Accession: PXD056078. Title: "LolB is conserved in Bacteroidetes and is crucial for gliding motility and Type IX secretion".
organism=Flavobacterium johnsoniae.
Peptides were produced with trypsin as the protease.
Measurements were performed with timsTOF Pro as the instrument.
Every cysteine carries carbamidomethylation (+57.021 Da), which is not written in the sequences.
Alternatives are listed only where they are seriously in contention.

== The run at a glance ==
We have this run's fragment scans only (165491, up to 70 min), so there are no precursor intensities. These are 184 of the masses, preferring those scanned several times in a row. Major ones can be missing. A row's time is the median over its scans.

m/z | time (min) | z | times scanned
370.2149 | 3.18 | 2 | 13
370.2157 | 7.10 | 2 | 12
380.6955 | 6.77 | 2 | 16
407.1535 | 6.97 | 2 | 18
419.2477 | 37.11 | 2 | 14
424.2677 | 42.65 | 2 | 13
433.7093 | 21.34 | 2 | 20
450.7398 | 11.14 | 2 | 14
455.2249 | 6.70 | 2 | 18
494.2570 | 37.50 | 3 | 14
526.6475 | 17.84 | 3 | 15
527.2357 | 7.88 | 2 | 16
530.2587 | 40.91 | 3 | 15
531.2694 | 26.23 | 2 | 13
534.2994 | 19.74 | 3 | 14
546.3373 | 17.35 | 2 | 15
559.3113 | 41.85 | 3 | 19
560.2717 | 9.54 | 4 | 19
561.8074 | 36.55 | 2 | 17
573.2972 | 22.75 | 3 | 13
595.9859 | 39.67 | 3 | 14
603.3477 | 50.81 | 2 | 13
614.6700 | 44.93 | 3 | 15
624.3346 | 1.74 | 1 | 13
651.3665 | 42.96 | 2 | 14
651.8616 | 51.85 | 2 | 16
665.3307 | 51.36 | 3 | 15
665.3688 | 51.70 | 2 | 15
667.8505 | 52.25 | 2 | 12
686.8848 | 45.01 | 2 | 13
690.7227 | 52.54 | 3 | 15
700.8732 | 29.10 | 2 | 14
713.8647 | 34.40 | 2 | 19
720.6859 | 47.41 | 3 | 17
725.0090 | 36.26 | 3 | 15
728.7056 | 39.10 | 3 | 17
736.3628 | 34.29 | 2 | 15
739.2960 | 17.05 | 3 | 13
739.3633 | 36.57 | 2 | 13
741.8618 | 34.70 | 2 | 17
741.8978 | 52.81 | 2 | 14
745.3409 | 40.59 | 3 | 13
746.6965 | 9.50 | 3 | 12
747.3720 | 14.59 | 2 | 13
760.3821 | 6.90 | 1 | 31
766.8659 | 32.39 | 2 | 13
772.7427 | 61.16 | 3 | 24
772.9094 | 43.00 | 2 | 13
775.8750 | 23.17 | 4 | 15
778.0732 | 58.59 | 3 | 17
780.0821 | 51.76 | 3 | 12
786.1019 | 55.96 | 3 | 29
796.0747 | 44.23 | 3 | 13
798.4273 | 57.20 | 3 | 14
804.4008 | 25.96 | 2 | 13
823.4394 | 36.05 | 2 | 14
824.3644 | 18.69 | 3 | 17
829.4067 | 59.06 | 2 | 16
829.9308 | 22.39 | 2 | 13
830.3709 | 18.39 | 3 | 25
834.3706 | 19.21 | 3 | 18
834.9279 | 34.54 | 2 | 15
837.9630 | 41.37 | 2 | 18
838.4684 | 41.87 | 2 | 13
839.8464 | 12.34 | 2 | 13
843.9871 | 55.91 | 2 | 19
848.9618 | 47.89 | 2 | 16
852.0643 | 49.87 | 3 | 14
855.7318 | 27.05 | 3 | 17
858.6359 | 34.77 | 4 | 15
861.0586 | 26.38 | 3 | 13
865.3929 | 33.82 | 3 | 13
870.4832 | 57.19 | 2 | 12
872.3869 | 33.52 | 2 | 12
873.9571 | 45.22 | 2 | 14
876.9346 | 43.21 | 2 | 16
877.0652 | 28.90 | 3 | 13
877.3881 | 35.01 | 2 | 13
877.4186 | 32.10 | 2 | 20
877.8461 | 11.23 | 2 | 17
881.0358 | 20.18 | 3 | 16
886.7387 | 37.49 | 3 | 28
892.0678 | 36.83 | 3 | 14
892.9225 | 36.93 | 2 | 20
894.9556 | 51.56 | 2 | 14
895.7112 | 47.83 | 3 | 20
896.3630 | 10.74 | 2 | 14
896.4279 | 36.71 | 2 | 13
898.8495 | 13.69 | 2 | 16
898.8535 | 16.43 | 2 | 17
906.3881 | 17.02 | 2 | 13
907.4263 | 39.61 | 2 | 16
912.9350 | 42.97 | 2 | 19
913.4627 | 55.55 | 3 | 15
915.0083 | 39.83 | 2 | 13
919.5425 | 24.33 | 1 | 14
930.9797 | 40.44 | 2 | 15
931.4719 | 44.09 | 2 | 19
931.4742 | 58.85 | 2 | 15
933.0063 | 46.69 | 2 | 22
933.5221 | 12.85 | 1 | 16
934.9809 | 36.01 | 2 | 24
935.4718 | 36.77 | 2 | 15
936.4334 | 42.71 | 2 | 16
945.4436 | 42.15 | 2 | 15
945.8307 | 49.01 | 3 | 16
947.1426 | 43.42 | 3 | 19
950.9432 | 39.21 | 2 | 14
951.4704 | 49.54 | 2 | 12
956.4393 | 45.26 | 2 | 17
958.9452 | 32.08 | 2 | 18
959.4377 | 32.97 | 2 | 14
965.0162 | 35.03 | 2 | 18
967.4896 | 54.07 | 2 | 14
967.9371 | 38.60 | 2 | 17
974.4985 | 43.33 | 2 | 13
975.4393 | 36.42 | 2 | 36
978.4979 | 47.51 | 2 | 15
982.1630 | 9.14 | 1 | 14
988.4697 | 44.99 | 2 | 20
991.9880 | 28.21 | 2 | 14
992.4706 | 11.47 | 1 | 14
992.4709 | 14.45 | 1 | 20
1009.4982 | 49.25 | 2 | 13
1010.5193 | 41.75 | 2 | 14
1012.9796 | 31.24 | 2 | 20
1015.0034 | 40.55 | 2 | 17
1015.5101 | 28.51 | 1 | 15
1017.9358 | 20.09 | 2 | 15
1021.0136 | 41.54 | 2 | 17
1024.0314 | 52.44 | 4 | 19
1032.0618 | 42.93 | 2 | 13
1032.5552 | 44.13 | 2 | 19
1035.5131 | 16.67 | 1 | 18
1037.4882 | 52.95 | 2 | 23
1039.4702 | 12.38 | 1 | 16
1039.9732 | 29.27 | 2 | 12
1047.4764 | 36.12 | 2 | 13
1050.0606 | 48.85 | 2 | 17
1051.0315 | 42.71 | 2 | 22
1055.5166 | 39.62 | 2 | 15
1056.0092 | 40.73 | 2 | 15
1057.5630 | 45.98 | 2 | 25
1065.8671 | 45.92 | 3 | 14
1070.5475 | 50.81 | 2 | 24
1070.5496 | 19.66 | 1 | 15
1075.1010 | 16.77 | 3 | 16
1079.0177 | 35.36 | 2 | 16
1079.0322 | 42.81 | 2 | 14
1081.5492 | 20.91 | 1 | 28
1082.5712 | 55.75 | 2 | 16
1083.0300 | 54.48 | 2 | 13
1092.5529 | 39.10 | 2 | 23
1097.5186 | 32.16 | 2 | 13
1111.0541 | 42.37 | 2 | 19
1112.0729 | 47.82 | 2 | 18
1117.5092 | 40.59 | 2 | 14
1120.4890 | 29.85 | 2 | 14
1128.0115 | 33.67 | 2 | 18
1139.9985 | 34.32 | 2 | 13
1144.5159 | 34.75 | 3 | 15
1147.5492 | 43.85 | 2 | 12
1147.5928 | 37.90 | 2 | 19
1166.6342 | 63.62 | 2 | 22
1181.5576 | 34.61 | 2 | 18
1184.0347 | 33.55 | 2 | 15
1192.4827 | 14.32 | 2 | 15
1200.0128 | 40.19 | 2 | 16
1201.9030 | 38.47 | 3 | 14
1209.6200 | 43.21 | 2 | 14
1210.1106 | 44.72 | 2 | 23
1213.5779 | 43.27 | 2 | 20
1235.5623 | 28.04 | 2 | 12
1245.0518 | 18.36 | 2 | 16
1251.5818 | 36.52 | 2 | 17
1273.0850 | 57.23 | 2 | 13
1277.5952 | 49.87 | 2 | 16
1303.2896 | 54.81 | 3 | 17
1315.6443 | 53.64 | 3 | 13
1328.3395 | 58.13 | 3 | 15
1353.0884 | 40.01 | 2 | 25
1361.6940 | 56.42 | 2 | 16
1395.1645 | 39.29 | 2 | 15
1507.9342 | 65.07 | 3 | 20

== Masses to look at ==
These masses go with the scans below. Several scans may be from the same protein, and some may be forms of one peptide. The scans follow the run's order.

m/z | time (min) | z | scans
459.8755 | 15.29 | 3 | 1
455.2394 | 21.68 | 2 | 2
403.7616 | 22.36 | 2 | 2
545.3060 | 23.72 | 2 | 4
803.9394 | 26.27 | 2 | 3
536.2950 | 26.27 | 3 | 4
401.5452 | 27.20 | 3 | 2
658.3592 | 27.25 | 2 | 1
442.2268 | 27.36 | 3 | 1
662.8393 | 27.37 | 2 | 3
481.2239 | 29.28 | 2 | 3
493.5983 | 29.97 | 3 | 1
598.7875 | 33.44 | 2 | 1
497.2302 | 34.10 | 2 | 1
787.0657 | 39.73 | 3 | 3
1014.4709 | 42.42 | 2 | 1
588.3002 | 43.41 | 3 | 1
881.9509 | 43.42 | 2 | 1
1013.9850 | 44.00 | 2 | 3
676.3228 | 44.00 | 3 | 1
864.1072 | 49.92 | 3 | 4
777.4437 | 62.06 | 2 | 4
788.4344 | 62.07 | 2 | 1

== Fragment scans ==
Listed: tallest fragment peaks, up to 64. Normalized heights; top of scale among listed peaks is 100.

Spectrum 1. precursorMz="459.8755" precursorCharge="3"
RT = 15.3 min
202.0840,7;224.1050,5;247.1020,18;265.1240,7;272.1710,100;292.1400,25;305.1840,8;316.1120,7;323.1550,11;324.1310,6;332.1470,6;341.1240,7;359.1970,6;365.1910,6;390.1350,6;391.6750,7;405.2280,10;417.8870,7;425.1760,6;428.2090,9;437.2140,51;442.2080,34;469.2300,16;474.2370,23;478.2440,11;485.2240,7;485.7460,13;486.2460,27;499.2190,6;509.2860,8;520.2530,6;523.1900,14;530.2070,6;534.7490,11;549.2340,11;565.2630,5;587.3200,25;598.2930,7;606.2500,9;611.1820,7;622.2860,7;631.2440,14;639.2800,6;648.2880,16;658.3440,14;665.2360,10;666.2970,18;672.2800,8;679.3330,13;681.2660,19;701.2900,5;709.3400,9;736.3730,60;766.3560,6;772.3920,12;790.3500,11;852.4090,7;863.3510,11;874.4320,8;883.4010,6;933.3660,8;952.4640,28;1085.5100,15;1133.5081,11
Fragment ions:
* 305.1840 = y_3 +ASK
* 736.3730 = y_7
* 437.2140 = y_8++ +H
* 485.7460 = y_9++ +P
* 1085.5100 = y_10 +D
* 549.2340 = y_5-NH3
* 428.2090 = y_8-H2O++
* 952.4640 = y_9-H2O
* 534.7490 = y_10-NH3++
* 390.1350 = b_3-H2O
* 681.2660 = b_6-H2O
* 265.1240 = a_2
* 292.1400 = int PHG
* 405.2280 = int PHGI
Proposed sequence: EYDPHGICTASK
Probability: 0.99

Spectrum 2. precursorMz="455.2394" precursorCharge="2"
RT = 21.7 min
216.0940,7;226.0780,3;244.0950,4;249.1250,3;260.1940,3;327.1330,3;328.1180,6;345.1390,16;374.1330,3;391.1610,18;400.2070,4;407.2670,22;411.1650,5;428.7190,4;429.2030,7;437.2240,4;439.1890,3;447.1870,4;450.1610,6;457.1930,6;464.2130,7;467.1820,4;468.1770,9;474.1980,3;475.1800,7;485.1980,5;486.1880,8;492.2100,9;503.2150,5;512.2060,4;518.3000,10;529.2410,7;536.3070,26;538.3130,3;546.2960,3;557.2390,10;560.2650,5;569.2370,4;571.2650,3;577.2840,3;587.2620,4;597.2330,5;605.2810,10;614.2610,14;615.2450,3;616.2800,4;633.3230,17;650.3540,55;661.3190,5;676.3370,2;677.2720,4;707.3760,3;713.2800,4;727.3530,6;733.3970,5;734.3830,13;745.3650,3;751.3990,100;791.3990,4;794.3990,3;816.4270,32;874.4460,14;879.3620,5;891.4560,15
Fragment ions:
* 260.1940 = y_2 +LK
* 407.2670 = y_3 +F
* 536.3070 = y_4 +E
* 650.3540 = y_5 +N
* 751.3990 = y_6 +T
* 503.2150 = b_5
* 518.3000 = y_4-H2O
* 633.3230 = y_5-NH3
* 733.3970 = y_6-H2O
* 734.3830 = y_6-NH3
* 485.1980 = b_5-H2O
* 486.1880 = b_5-NH3
* 745.3650 = b_7-H2O
* 244.0950 = int NE
* 327.1330 = int TNE-H2O
* 345.1390 = int TNE
* 391.1610 = int NEF
* 492.2100 = int TNEF
Proposed sequence: GTTNEFLK
Probability: 0.99

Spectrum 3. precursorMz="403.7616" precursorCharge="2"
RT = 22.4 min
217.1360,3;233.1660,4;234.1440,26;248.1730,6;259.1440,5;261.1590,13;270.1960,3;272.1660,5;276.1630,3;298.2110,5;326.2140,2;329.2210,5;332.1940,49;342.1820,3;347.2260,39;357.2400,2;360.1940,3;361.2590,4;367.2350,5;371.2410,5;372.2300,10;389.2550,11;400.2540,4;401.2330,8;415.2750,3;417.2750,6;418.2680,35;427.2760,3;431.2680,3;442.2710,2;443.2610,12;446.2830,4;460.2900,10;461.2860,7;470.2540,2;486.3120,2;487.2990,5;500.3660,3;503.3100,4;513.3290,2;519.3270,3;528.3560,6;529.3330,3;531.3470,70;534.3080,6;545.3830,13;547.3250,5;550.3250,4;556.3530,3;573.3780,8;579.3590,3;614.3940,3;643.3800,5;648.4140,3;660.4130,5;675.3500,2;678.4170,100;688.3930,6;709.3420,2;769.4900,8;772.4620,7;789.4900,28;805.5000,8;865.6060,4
Fragment ions:
* 234.1440 = y_2 +SK
* 347.2260 = y_3 +L
* 418.2680 = y_4 +A
* 531.3470 = y_5 +L
* 678.4170 = y_6 +F
* 389.2550 = b_3 +KFL
* 460.2900 = b_4 +A
* 573.3780 = b_5 +L
* 660.4130 = b_6 +S
* 329.2210 = y_3-H2O
* 400.2540 = y_4-H2O
* 401.2330 = y_4-NH3
* 259.1440 = b_2-NH3
* 371.2410 = b_3-H2O
* 372.2300 = b_3-NH3
* 443.2610 = b_4-NH3
* 556.3530 = b_5-NH3
* 643.3800 = b_6-NH3
* 248.1730 = a_2
* 361.2590 = a_3
* 545.3830 = a_5
* 233.1660 = int FL-CO
* 261.1590 = int FL
* 298.2110 = int LAL
* 332.1940 = int FLA
Proposed sequence: KFLALSK
Probability: 0.99

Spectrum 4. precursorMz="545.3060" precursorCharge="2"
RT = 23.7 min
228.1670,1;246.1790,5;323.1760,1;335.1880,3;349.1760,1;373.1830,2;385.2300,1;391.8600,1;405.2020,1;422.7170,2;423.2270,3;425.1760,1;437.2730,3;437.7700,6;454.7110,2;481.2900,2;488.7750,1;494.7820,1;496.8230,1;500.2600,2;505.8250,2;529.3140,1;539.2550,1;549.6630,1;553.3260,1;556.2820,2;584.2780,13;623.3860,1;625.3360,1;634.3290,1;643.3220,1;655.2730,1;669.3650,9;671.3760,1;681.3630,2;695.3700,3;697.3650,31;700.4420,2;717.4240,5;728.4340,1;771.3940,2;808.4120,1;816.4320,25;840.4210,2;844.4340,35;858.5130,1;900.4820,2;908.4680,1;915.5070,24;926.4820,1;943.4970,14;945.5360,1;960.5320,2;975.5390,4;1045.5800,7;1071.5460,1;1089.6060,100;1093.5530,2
Fragment ions:
* 246.1790 = y_2 +VK
* 717.4240 = y_6
* 437.2730 = y_7++ +R
* 494.7820 = y_8++ +D
* 373.1830 = b_3 +TDR
* 584.2780 = b_5 +PN
* 697.3650 = b_6 +L
* 844.4340 = b_7 +F
* 422.7170 = b_7++
* 943.4970 = b_8 +V
* 926.4820 = b_8-NH3
* 556.2820 = a_5
* 669.3650 = a_6
* 816.4320 = a_7
* 915.5070 = a_8
* 1089.6060 = parent
* 481.2900 = int RPNL
Proposed sequence: TDRPNLFVK
Probability: 0.99

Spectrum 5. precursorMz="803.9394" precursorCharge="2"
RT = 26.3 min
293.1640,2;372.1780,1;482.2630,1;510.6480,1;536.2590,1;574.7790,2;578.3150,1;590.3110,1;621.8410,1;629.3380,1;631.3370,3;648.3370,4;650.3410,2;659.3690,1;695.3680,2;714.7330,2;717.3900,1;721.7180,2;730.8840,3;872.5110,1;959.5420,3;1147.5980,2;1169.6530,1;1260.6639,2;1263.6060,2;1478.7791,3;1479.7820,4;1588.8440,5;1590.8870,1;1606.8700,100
Fragment ions:
* 959.5420 = y_8
* 1478.7791 = y_12
* 648.3370 = b_5
* 1147.5980 = b_9
* 695.3680 = b_11++ +LE
* 730.8840 = b_12++ +A
* 1169.6530 = y_10-H2O
* 621.8410 = b_10-H2O++
* 1606.8700 = parent
* 1479.7820 = y_12 13C
Proposed sequence: KYQDIKLEELEAK
Probability: 0.90

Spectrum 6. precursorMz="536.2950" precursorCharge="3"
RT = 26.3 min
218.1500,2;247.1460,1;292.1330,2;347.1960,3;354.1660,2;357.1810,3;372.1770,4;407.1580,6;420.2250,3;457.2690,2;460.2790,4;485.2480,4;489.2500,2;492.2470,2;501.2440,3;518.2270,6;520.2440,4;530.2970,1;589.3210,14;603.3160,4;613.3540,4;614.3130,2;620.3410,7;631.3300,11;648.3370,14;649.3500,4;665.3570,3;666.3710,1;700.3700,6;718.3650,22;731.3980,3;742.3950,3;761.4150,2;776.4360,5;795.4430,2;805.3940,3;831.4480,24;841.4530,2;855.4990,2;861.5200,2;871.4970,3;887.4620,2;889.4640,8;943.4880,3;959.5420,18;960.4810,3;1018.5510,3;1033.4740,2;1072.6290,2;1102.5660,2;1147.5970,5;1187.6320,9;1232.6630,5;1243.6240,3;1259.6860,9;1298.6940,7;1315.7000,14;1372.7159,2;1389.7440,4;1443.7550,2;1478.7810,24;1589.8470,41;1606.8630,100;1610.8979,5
Same neutral mass as scan 5, at another charge and at about the same time. The peaks in common include that scan's b_5, b_9, y_8 and y_12.
Fragment ions:
* 218.1500 = y_2 +AK
* 347.1960 = y_3 +E
* 460.2790 = y_4 +L
* 589.3210 = y_5 +E
* 718.3650 = y_6 +E
* 831.4480 = y_7 +L
* 959.5420 = y_8 +K
* 1072.6290 = y_9 +I
* 1315.7000 = y_11 +QD
* 1478.7810 = y_12 +Y
* 420.2250 = b_3 +KYQ
* 648.3370 = b_5 +DI
* 776.4360 = b_6 +K
* 1018.5510 = b_8 +LE
* 1147.5970 = b_9 +E
* 1389.7440 = b_11 +LE
* 1298.6940 = y_11-NH3
* 649.3500 = y_11-H2O++
* 518.2270 = b_4-NH3
* 871.4970 = b_7-H2O
* 1372.7159 = b_11-NH3
* 1443.7550 = b_12-NH3
* 620.3410 = a_5
* 530.2970 = parent-H2O+++
* 1606.8630 = parent
* 354.1660 = int LEE-H2O
* 357.1810 = int QDI
* 372.1770 = int LEE
* 407.1580 = int YQD
* 520.2440 = int YQDI
Proposed sequence: KYQDIKLEELEAK
Probability: 0.99

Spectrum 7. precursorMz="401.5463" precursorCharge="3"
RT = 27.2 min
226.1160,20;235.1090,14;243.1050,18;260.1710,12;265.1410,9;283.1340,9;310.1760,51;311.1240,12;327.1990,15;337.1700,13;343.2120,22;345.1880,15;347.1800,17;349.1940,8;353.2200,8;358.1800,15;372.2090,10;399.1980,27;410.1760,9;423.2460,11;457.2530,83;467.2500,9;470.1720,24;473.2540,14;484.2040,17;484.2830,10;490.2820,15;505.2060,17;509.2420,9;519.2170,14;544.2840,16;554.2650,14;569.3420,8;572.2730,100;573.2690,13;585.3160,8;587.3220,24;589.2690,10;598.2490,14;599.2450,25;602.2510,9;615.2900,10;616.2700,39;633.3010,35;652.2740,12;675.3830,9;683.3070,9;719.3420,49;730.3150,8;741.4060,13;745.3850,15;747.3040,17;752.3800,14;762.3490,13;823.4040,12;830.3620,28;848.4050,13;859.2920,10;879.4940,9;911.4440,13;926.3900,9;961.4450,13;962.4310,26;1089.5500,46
Fragment ions:
* 310.1760 = y_2 +YK
* 457.2530 = y_3 +F
* 572.2730 = y_4 +D
* 719.3420 = y_5 +F
* 961.4450 = y_7 +NQ
* 1089.5500 = y_8 +K
* 484.2830 = b_4
* 554.2650 = y_4-H2O
* 830.3620 = y_6-NH3
* 505.2060 = int NQFD
Proposed sequence: IKNQFDFYK
Probability: 0.99

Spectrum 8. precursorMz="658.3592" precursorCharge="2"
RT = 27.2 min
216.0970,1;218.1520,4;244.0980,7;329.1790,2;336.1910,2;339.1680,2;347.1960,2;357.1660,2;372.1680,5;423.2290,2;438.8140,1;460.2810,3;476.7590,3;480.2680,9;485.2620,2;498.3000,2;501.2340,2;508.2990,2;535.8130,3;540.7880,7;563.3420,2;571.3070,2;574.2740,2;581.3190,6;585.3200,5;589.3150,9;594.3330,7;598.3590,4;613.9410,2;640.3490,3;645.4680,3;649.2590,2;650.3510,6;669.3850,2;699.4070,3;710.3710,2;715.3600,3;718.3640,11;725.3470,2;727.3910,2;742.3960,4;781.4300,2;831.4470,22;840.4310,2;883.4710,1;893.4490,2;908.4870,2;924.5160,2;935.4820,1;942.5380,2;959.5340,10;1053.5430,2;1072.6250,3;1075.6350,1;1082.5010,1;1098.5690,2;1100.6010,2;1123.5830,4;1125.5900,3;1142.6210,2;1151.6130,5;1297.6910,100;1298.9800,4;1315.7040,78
Against scan 6, the neutral mass is about 291.16 Da lighter. Recurring here: that scan's y_2, y_3, y_4, y_5, y_6, y_7, y_8 and y_9. Shifted by that mass: that scan's b_8 to 727.3910 (b_6 here), b_11 to 1098.5690 (b_9 here).
Fragment ions:
* 218.1520 = y_2 +AK
* 347.1960 = y_3 +E
* 460.2810 = y_4 +L
* 589.3150 = y_5 +E
* 718.3640 = y_6 +E
* 831.4470 = y_7 +L
* 959.5340 = y_8 +K
* 480.2680 = y_8++
* 1072.6250 = y_9 +I
* 594.3330 = y_10++ +D
* 598.3590 = b_5
* 727.3910 = b_6 +E
* 485.2620 = b_8++ +EL
* 1098.5690 = b_9 +E
* 571.3070 = y_5-H2O
* 585.3200 = y_10-H2O++
* 339.1680 = b_3-H2O
* 581.3190 = b_5-NH3
* 710.3710 = b_6-NH3
* 476.7590 = b_8-NH3++
* 540.7880 = b_9-H2O++
* 1151.6130 = b_10-H2O
* 216.0970 = a_2
* 329.1790 = a_3
* 699.4070 = a_6
* 1315.7040 = parent
Proposed sequence: QDIKLEELEAK
Probability: 0.99

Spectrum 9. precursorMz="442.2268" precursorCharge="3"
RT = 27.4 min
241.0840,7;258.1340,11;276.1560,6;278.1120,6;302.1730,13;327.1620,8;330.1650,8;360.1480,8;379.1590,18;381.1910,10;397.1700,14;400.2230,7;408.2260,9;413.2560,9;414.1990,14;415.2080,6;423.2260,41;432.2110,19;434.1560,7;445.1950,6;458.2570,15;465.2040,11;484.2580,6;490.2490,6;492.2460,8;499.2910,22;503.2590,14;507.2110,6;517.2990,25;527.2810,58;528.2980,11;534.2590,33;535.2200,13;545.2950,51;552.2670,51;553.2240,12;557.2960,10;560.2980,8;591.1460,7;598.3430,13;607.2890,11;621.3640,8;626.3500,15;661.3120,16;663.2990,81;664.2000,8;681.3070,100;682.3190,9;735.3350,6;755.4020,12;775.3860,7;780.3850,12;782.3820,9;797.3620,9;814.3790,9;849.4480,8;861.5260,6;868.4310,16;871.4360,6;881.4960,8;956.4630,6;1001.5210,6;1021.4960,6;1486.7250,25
Fragment ions:
* 276.1560 = y_2 +EK
* 423.2260 = y_3 +F
* 552.2670 = y_4 +E
* 681.3070 = y_5 +E
* 780.3850 = y_6 +V
* 458.2570 = b_4
* 545.2950 = b_5 +S
* 534.2590 = y_4-H2O
* 663.2990 = y_5-H2O
* 327.1620 = b_3-H2O
* 527.2810 = b_5-H2O
* 626.3500 = b_6-H2O
* 755.4020 = b_7-H2O
* 517.2990 = a_5
* 302.1730 = int TLS
* 330.1650 = int DTL
* 445.1950 = int SVEE
Proposed sequence: KDTLSVEEFEK
Probability: 0.99

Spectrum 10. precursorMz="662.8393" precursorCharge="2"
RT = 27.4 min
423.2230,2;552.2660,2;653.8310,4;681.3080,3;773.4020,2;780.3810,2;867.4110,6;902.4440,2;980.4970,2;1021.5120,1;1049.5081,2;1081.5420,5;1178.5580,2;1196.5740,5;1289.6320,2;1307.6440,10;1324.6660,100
Same neutral mass as scan 9, in a different charge state and at about the same time. Recurring here: that scan's y_3, y_4, y_5 and y_6.
Fragment ions:
* 423.2230 = y_3 +FEK
* 552.2660 = y_4 +E
* 681.3080 = y_5 +E
* 780.3810 = y_6 +V
* 867.4110 = y_7 +S
* 980.4970 = y_8 +L
* 1081.5420 = y_9 +T
* 1196.5740 = y_10 +D
* 773.4020 = b_7
* 902.4440 = b_8 +E
* 1049.5081 = b_9 +F
* 1178.5580 = b_10 +E
* 653.8310 = parent-H2O++
* 1324.6660 = parent
Proposed sequence: KDTLSVEEFEK
Probability: 0.99

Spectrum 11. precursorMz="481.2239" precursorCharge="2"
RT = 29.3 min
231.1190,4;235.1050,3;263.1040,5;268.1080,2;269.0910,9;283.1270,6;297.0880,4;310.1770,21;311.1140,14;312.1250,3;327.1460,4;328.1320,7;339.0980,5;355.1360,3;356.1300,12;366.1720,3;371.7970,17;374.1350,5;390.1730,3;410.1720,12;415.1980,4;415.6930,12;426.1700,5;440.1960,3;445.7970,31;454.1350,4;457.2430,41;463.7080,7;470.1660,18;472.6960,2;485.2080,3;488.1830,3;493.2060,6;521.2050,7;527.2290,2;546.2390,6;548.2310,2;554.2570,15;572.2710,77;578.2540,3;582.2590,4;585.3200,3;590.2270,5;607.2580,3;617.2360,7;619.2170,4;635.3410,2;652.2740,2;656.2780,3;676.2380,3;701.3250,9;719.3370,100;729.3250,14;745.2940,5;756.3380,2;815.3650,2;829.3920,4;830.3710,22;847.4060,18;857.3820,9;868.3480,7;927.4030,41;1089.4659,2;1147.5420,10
Against scan 7, this peptide measures about 241.18 Da lighter. Shared peaks include scan 7's y_2, y_3, y_4 and y_5.
Fragment ions:
* 310.1770 = y_2 +YK
* 457.2430 = y_3 +F
* 572.2710 = y_4 +D
* 719.3370 = y_5 +F
* 847.4060 = y_6 +Q
* 390.1730 = b_3 +NQF
* 652.2740 = b_5 +DF
* 554.2570 = y_4-H2O
* 701.3250 = y_5-H2O
* 829.3920 = y_6-H2O
* 830.3710 = y_6-NH3
* 415.1980 = y_6-H2O++
* 415.6930 = y_6-NH3++
* 488.1830 = b_4-NH3
* 263.1040 = int FD
* 410.1720 = int FDF
Proposed sequence: NQFDFYK
Probability: 0.99

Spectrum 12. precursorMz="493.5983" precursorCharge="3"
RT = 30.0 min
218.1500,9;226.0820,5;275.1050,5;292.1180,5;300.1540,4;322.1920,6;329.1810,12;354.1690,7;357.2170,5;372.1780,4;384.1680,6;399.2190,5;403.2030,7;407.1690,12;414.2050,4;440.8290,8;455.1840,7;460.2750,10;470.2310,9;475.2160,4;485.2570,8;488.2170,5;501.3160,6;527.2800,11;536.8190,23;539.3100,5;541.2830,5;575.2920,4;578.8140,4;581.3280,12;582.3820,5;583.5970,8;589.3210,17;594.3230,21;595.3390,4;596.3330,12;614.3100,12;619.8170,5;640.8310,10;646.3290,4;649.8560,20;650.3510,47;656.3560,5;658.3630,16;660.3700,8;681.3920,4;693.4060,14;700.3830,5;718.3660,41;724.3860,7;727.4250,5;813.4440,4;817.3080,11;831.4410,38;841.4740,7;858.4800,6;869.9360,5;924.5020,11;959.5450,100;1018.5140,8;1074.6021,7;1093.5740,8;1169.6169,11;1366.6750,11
Against scan 6, this peptide measures about 128.09 Da lighter. Recurring here: scan 6's y_2, y_4, y_5, y_6, y_7 and y_8.
Fragment ions:
* 218.1500 = y_2 +AK
* 460.2750 = y_4 +LE
* 589.3210 = y_5 +E
* 718.3660 = y_6 +E
* 831.4410 = y_7 +L
* 959.5450 = y_8 +K
* 536.8190 = y_9++ +I
* 594.3230 = y_10++ +D
* 658.3630 = y_11++ +Q
* 329.1810 = y_3-H2O
* 813.4440 = y_7-H2O
* 649.8560 = y_11-NH3++
* 275.1050 = b_2-NH3
* 354.1690 = int LEE-H2O
* 357.2170 = int DIK
* 372.1780 = int LEE
Proposed sequence: YQDIKLEELEAK
Probability: 0.99

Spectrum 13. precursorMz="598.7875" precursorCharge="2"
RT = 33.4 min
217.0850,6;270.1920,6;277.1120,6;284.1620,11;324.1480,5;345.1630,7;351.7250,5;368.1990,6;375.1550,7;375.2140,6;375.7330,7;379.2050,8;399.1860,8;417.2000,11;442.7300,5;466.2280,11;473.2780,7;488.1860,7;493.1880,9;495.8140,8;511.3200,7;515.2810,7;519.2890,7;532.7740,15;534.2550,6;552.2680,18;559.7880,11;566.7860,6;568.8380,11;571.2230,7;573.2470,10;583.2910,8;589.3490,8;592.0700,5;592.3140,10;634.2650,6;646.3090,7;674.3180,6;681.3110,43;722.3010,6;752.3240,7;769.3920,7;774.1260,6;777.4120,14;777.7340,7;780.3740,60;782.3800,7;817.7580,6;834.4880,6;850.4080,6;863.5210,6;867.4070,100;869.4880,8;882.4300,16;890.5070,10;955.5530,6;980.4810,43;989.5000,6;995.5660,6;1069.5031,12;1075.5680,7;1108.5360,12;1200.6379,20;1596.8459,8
Relative to scan 9, this peptide measures about 128.10 Da lighter. Recurring here: that scan's y_4, y_5 and y_6. Moved by the same mass: that scan's b_5 to 417.2000 (b_4 here).
Fragment ions:
* 552.2680 = y_4
* 681.3110 = y_5 +E
* 780.3740 = y_6 +V
* 867.4070 = y_7 +S
* 980.4810 = y_8 +L
* 217.0850 = b_2 +DT
* 417.2000 = b_4 +LS
* 534.2550 = y_4-H2O
* 399.1860 = b_4-H2O
Proposed sequence: DTLSVEEFEK
Probability: 0.99

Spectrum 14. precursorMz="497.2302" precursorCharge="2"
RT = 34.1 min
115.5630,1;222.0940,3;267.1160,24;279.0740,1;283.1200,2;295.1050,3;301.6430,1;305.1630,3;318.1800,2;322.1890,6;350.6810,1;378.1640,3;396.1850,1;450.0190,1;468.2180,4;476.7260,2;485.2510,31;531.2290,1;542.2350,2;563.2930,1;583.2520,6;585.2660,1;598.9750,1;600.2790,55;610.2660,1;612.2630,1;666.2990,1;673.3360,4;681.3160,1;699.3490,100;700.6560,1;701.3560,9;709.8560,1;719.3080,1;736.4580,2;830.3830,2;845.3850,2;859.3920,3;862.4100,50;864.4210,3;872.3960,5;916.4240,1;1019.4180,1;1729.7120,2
Fragment ions:
* 322.1890 = y_2 +FR
* 485.2510 = y_3 +Y
* 600.2790 = y_4 +D
* 699.3490 = y_5 +V
* 862.4100 = y_6 +Y
* 305.1630 = y_2-NH3
* 583.2520 = y_4-NH3
* 845.3850 = y_6-NH3
* 267.1160 = a_2
* 378.1640 = int YVD
Proposed sequence: MYVDYFR
Probability: 0.99

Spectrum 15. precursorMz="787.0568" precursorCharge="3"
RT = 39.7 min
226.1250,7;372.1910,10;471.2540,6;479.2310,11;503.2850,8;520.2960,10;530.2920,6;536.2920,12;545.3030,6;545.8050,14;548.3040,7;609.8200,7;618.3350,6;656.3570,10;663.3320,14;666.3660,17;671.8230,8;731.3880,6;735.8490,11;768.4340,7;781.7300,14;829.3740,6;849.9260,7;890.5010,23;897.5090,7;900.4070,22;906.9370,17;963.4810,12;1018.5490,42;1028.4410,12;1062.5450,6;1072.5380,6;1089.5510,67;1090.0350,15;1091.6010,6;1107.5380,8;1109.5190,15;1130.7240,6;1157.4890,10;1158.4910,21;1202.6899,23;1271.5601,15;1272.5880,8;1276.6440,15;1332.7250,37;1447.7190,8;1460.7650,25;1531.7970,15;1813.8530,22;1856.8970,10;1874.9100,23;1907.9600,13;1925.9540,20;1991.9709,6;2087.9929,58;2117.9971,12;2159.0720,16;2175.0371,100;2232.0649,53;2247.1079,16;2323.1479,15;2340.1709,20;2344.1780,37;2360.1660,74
Fragment ions: no ion series assigned
Proposed sequence: unknown

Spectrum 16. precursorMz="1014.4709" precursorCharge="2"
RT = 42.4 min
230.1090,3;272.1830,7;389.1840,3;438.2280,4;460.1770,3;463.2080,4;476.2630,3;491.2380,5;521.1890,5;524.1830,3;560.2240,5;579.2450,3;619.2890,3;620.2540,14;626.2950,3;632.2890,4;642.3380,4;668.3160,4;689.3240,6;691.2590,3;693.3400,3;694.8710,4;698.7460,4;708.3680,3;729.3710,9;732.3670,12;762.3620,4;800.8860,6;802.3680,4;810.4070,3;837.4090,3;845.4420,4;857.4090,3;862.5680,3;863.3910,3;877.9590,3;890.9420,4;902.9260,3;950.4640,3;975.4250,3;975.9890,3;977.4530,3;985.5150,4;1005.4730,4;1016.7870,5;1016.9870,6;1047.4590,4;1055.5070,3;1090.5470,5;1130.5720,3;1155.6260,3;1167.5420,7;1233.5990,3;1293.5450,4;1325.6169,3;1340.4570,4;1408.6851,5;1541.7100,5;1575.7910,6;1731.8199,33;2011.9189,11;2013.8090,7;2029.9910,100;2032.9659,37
Fragment ions: no ion series assigned
Proposed sequence: no peptide assigned

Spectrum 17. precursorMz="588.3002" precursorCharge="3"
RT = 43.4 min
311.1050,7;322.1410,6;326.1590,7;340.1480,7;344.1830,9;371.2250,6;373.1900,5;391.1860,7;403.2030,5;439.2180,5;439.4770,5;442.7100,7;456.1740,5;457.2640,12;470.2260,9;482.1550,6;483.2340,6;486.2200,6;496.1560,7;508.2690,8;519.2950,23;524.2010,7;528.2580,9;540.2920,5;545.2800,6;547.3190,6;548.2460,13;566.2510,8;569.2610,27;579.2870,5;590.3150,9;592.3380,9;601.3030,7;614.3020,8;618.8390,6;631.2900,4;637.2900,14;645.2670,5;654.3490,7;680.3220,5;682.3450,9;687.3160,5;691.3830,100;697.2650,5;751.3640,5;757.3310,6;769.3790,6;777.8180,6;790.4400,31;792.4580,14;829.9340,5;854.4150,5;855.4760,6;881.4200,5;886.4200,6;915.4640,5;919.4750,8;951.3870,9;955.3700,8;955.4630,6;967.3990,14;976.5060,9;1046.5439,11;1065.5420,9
Fragment ions:
* 519.2950 = y_4
* 691.3830 = y_6 +TA
* 790.4400 = y_7 +V
* 919.4750 = y_8 +E
* 976.5060 = y_9 +G
* 486.2200 = b_4
* 371.2250 = y_3-NH3
* 340.1480 = b_3-NH3
* 569.2610 = b_5-H2O
* 682.3450 = b_6-H2O
* 769.3790 = b_7-H2O
* 344.1830 = int IET
* 373.1900 = int MQI
* 457.2640 = int IETI
Proposed sequence: NEIETISGEVTAMQIK
Probability: 0.90

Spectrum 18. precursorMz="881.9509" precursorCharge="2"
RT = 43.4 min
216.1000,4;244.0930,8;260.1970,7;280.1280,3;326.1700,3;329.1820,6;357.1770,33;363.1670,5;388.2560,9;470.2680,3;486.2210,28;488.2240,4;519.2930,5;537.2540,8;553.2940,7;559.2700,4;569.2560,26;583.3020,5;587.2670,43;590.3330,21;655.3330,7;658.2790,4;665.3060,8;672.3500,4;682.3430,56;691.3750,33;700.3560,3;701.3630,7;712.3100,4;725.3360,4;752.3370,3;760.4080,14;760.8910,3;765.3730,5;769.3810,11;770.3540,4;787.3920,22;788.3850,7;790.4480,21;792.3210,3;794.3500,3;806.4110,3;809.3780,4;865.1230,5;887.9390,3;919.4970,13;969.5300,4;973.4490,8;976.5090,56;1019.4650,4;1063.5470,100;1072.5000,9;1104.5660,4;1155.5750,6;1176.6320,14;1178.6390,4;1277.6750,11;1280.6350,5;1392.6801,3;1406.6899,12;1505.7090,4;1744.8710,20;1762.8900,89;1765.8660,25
Same neutral mass as scan 17, in a different charge state and at about the same time. The peaks in common include that scan's b_4, y_4, y_6, y_7 and y_9.
Fragment ions:
* 260.1970 = y_2 +IK
* 388.2560 = y_3 +Q
* 519.2930 = y_4 +M
* 590.3330 = y_5 +A
* 691.3750 = y_6 +T
* 790.4480 = y_7 +V
* 919.4970 = y_8 +E
* 976.5090 = y_9 +G
* 1063.5470 = y_10 +S
* 1176.6320 = y_11 +I
* 1277.6750 = y_12 +T
* 760.4080 = y_14++ +IE
* 244.0930 = b_2 +NE
* 357.1770 = b_3 +I
* 486.2210 = b_4 +E
* 587.2670 = b_5 +T
* 700.3560 = b_6 +I
* 787.3920 = b_7 +S
* 973.4490 = b_9 +GE
* 569.2560 = b_5-H2O
* 682.3430 = b_6-H2O
* 769.3810 = b_7-H2O
* 770.3540 = b_7-NH3
* 216.1000 = a_2
* 329.1820 = a_3
* 559.2700 = a_5
* 1762.8900 = parent
Proposed sequence: NEIETISGEVTAMQIK
Probability: 0.99

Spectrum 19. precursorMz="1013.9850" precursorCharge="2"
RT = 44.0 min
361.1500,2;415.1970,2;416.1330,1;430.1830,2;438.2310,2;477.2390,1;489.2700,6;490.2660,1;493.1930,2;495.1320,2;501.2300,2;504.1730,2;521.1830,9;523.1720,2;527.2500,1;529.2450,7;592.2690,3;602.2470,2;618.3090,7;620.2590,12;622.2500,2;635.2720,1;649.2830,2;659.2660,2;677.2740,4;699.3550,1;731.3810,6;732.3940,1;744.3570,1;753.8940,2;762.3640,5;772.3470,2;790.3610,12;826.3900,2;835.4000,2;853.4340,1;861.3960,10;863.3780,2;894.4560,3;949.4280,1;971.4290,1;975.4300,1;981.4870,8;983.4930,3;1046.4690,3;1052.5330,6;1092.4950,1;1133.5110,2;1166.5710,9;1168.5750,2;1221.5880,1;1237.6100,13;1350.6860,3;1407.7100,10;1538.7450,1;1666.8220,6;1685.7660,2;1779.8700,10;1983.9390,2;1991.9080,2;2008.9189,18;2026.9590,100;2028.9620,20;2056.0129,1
Fragment ions:
* 489.2700 = y_4
* 618.3090 = y_5 +E
* 731.3810 = y_6 +L
* 894.4560 = y_7 +Y
* 981.4870 = y_8 +S
* 1052.5330 = y_9 +A
* 1166.5710 = y_10 +N
* 1237.6100 = y_11 +A
* 1350.6860 = y_12 +L
* 1407.7100 = y_13 +G
* 753.8940 = y_14++ +V
* 1666.8220 = y_15 +C
* 1779.8700 = y_16 +L
* 361.1500 = b_3 +SCL
* 521.1830 = b_4 +C
* 620.2590 = b_5 +V
* 677.2740 = b_6 +G
* 790.3610 = b_7 +L
* 861.3960 = b_8 +A
* 975.4300 = b_9 +N
* 1046.4690 = b_10 +A
* 1133.5110 = b_11 +S
* 602.2470 = b_5-H2O
* 659.2660 = b_6-H2O
* 772.3470 = b_7-H2O
* 493.1930 = a_4
* 649.2830 = a_6
* 762.3640 = a_7
* 2026.9590 = parent
Proposed sequence: SCLCVGLANASYLENDIK
Probability: 0.99

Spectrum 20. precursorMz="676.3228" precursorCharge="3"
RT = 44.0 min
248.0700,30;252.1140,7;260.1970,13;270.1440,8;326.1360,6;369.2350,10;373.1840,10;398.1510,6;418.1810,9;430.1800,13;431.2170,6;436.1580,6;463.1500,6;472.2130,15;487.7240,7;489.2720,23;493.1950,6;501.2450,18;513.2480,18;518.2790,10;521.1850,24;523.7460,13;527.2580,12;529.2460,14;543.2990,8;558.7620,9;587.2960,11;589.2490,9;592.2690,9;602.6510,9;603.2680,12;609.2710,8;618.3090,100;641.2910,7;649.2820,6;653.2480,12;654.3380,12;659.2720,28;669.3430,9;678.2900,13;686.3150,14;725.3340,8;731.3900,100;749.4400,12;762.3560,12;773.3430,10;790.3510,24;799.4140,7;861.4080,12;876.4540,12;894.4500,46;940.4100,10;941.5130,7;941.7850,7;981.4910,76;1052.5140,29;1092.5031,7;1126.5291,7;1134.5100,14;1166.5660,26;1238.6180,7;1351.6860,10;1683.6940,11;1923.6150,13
The same neutral mass as scan 19, at another charge and at about the same time. The peaks in common include scan 19's b_8, y_4, y_5, y_6, y_7, y_8, y_9 and y_10.
Fragment ions:
* 260.1970 = y_2 +IK
* 489.2720 = y_4 +ND
* 618.3090 = y_5 +E
* 731.3900 = y_6 +L
* 894.4500 = y_7 +Y
* 981.4910 = y_8 +S
* 1052.5140 = y_9 +A
* 1166.5660 = y_10 +N
* 248.0700 = b_2 +SC
* 521.1850 = b_4 +LC
* 790.3510 = b_7 +VGL
* 861.4080 = b_8 +A
* 876.4540 = y_7-H2O
* 659.2720 = b_6-H2O
Proposed sequence: SCLCVGLANASYLENDIK
Probability: 0.99

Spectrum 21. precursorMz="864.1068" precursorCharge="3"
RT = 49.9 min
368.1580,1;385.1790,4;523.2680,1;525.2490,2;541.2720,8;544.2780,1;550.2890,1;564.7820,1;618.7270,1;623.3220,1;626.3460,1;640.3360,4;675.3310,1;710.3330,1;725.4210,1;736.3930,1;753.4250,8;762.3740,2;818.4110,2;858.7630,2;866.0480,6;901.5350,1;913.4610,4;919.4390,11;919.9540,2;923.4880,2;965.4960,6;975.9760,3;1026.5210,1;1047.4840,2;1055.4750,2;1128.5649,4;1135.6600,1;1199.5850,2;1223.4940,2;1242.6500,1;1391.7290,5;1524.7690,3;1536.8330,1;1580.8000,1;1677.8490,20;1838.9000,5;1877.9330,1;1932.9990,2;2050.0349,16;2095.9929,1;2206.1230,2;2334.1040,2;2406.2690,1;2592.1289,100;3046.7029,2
Fragment ions:
* 818.4110 = y_7
* 965.4960 = y_8 +F
* 1128.5649 = y_9 +Y
* 564.7820 = y_9++
* 1199.5850 = y_10 +A
* 1580.8000 = y_14
* 1677.8490 = y_15 +P
* 919.4390 = y_16++ +C
* 975.9760 = y_17++ +I
* 2050.0349 = y_18 +V
* 2206.1230 = y_20 +GV
* 385.1790 = b_4
* 541.2720 = b_6 +GV
* 640.3360 = b_7 +V
* 753.4250 = b_8 +I
* 913.4610 = b_9 +C
* 1391.7290 = b_14
* 368.1580 = b_4-NH3
* 523.2680 = b_6-H2O
* 623.3220 = b_7-NH3
* 736.3930 = b_8-NH3
Proposed sequence: GQAQGVVICPGPNLAYFDQEVSLK
Probability: 0.90

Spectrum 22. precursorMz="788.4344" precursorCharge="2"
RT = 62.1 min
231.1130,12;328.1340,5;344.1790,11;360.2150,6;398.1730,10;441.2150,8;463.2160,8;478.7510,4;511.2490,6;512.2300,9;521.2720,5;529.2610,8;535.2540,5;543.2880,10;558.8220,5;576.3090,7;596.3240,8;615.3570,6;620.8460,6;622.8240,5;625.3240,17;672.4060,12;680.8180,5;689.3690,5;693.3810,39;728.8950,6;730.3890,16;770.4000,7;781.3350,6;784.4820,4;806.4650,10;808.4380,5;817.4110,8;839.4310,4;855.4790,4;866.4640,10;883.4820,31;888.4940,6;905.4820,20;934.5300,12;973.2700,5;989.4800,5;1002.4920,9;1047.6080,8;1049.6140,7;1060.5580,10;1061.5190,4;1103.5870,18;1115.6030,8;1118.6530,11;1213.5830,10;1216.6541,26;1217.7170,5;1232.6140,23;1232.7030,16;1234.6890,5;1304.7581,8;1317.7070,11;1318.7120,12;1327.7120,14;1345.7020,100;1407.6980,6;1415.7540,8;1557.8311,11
Fragment ions: no ion series assigned
Proposed sequence: no peptide assigned

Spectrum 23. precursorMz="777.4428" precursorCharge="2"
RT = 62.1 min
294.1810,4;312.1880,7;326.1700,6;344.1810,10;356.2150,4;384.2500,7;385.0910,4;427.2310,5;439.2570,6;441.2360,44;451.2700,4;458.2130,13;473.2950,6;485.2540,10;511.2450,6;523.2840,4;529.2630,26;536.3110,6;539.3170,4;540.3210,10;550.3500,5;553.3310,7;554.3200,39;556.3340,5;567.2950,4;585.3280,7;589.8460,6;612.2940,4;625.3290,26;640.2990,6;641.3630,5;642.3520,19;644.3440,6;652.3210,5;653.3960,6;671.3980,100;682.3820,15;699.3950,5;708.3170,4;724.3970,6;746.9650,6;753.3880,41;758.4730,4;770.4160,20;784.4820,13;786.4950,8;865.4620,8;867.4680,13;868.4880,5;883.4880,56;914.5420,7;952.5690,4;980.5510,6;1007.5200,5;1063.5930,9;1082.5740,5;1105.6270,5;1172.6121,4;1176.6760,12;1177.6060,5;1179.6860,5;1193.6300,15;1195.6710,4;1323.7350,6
Fragment ions:
* 473.2950 = y_4
* 671.3980 = y_6 +PT
* 784.4820 = y_7 +I
* 344.1810 = b_3 +TEL
* 529.2630 = b_5 +NA
* 642.3520 = b_6 +I
* 770.4160 = b_7 +Q
* 883.4880 = b_8 +I
* 980.5510 = b_9 +P
* 1323.7350 = b_12 +TLE
* 556.3340 = y_5-H2O
* 653.3960 = y_6-H2O
* 326.1700 = b_3-H2O
* 511.2450 = b_5-H2O
* 625.3290 = b_6-NH3
* 753.3880 = b_7-NH3
* 865.4620 = b_8-H2O
* 1063.5930 = b_10-H2O
* 1176.6760 = b_11-H2O
* 427.2310 = int NAIQ
* 441.2360 = int PTLE
* 554.3200 = int PTLEL
Proposed sequence: TELNAIQIPTLELV
Probability: 0.99

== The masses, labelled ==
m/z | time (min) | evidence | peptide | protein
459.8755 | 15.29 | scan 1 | EYDPHGICTASK | Uncharacterized protein (A5FMM2)
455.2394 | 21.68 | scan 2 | GTTNEFLK | Uncharacterized protein (A5FMM2)
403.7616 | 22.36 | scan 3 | KFLALSK | Uncharacterized protein (A5FMM2)
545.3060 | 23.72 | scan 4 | TDRPNLFVK | Uncharacterized protein (A5FMM2)
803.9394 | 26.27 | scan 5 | KYQDIKLEELEAK | Uncharacterized protein (A5FMM2)
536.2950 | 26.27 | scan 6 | KYQDIKLEELEAK | Uncharacterized protein (A5FMM2)
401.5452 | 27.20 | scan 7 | IKNQFDFYK | Uncharacterized protein (A5FMM2)
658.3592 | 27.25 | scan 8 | QDIKLEELEAK | Uncharacterized protein (A5FMM2)
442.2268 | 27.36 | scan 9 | KDTLSVEEFEK | Uncharacterized protein (A5FMM2)
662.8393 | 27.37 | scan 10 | KDTLSVEEFEK | Uncharacterized protein (A5FMM2)
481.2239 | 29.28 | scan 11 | NQFDFYK | Uncharacterized protein (A5FMM2)
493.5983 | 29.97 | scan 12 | YQDIKLEELEAK | Uncharacterized protein (A5FMM2)
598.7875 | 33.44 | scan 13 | DTLSVEEFEK | Uncharacterized protein (A5FMM2)
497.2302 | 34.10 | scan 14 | MYVDYFR | Uncharacterized protein (A5FMM2)
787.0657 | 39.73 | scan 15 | not assigned | -
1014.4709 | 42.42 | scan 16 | not assigned | -
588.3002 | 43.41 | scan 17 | NEIETISGEVTAMQIK | Uncharacterized protein (A5FMM2)
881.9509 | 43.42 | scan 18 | NEIETISGEVTAMQIK | Uncharacterized protein (A5FMM2)
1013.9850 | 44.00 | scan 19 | SCLCVGLANASYLENDIK | Uncharacterized protein (A5FMM2)
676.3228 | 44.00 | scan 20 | SCLCVGLANASYLENDIK | Uncharacterized protein (A5FMM2)
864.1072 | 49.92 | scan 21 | GQAQGVVICPGPNLAYFDQEVSLK | Uncharacterized protein (A5FMM2)
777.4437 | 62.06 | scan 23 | TELNAIQIPTLELV | Uncharacterized protein (A5FMM2)
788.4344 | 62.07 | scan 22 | not assigned | -

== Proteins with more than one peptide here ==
- Scans 1, 2, 3, 4, 5, 6, 7, 8, 9, 10, 11, 12, 13, 14, 17, 18, 19, 20, 21 and 23: 16 peptides of Uncharacterized protein (Fjoh_0504, A5FMM2). These scans cover residues 381-388, 404-446, 455-472, 475-498, 513-521, 525-547 and 580-602 of its 602 residues.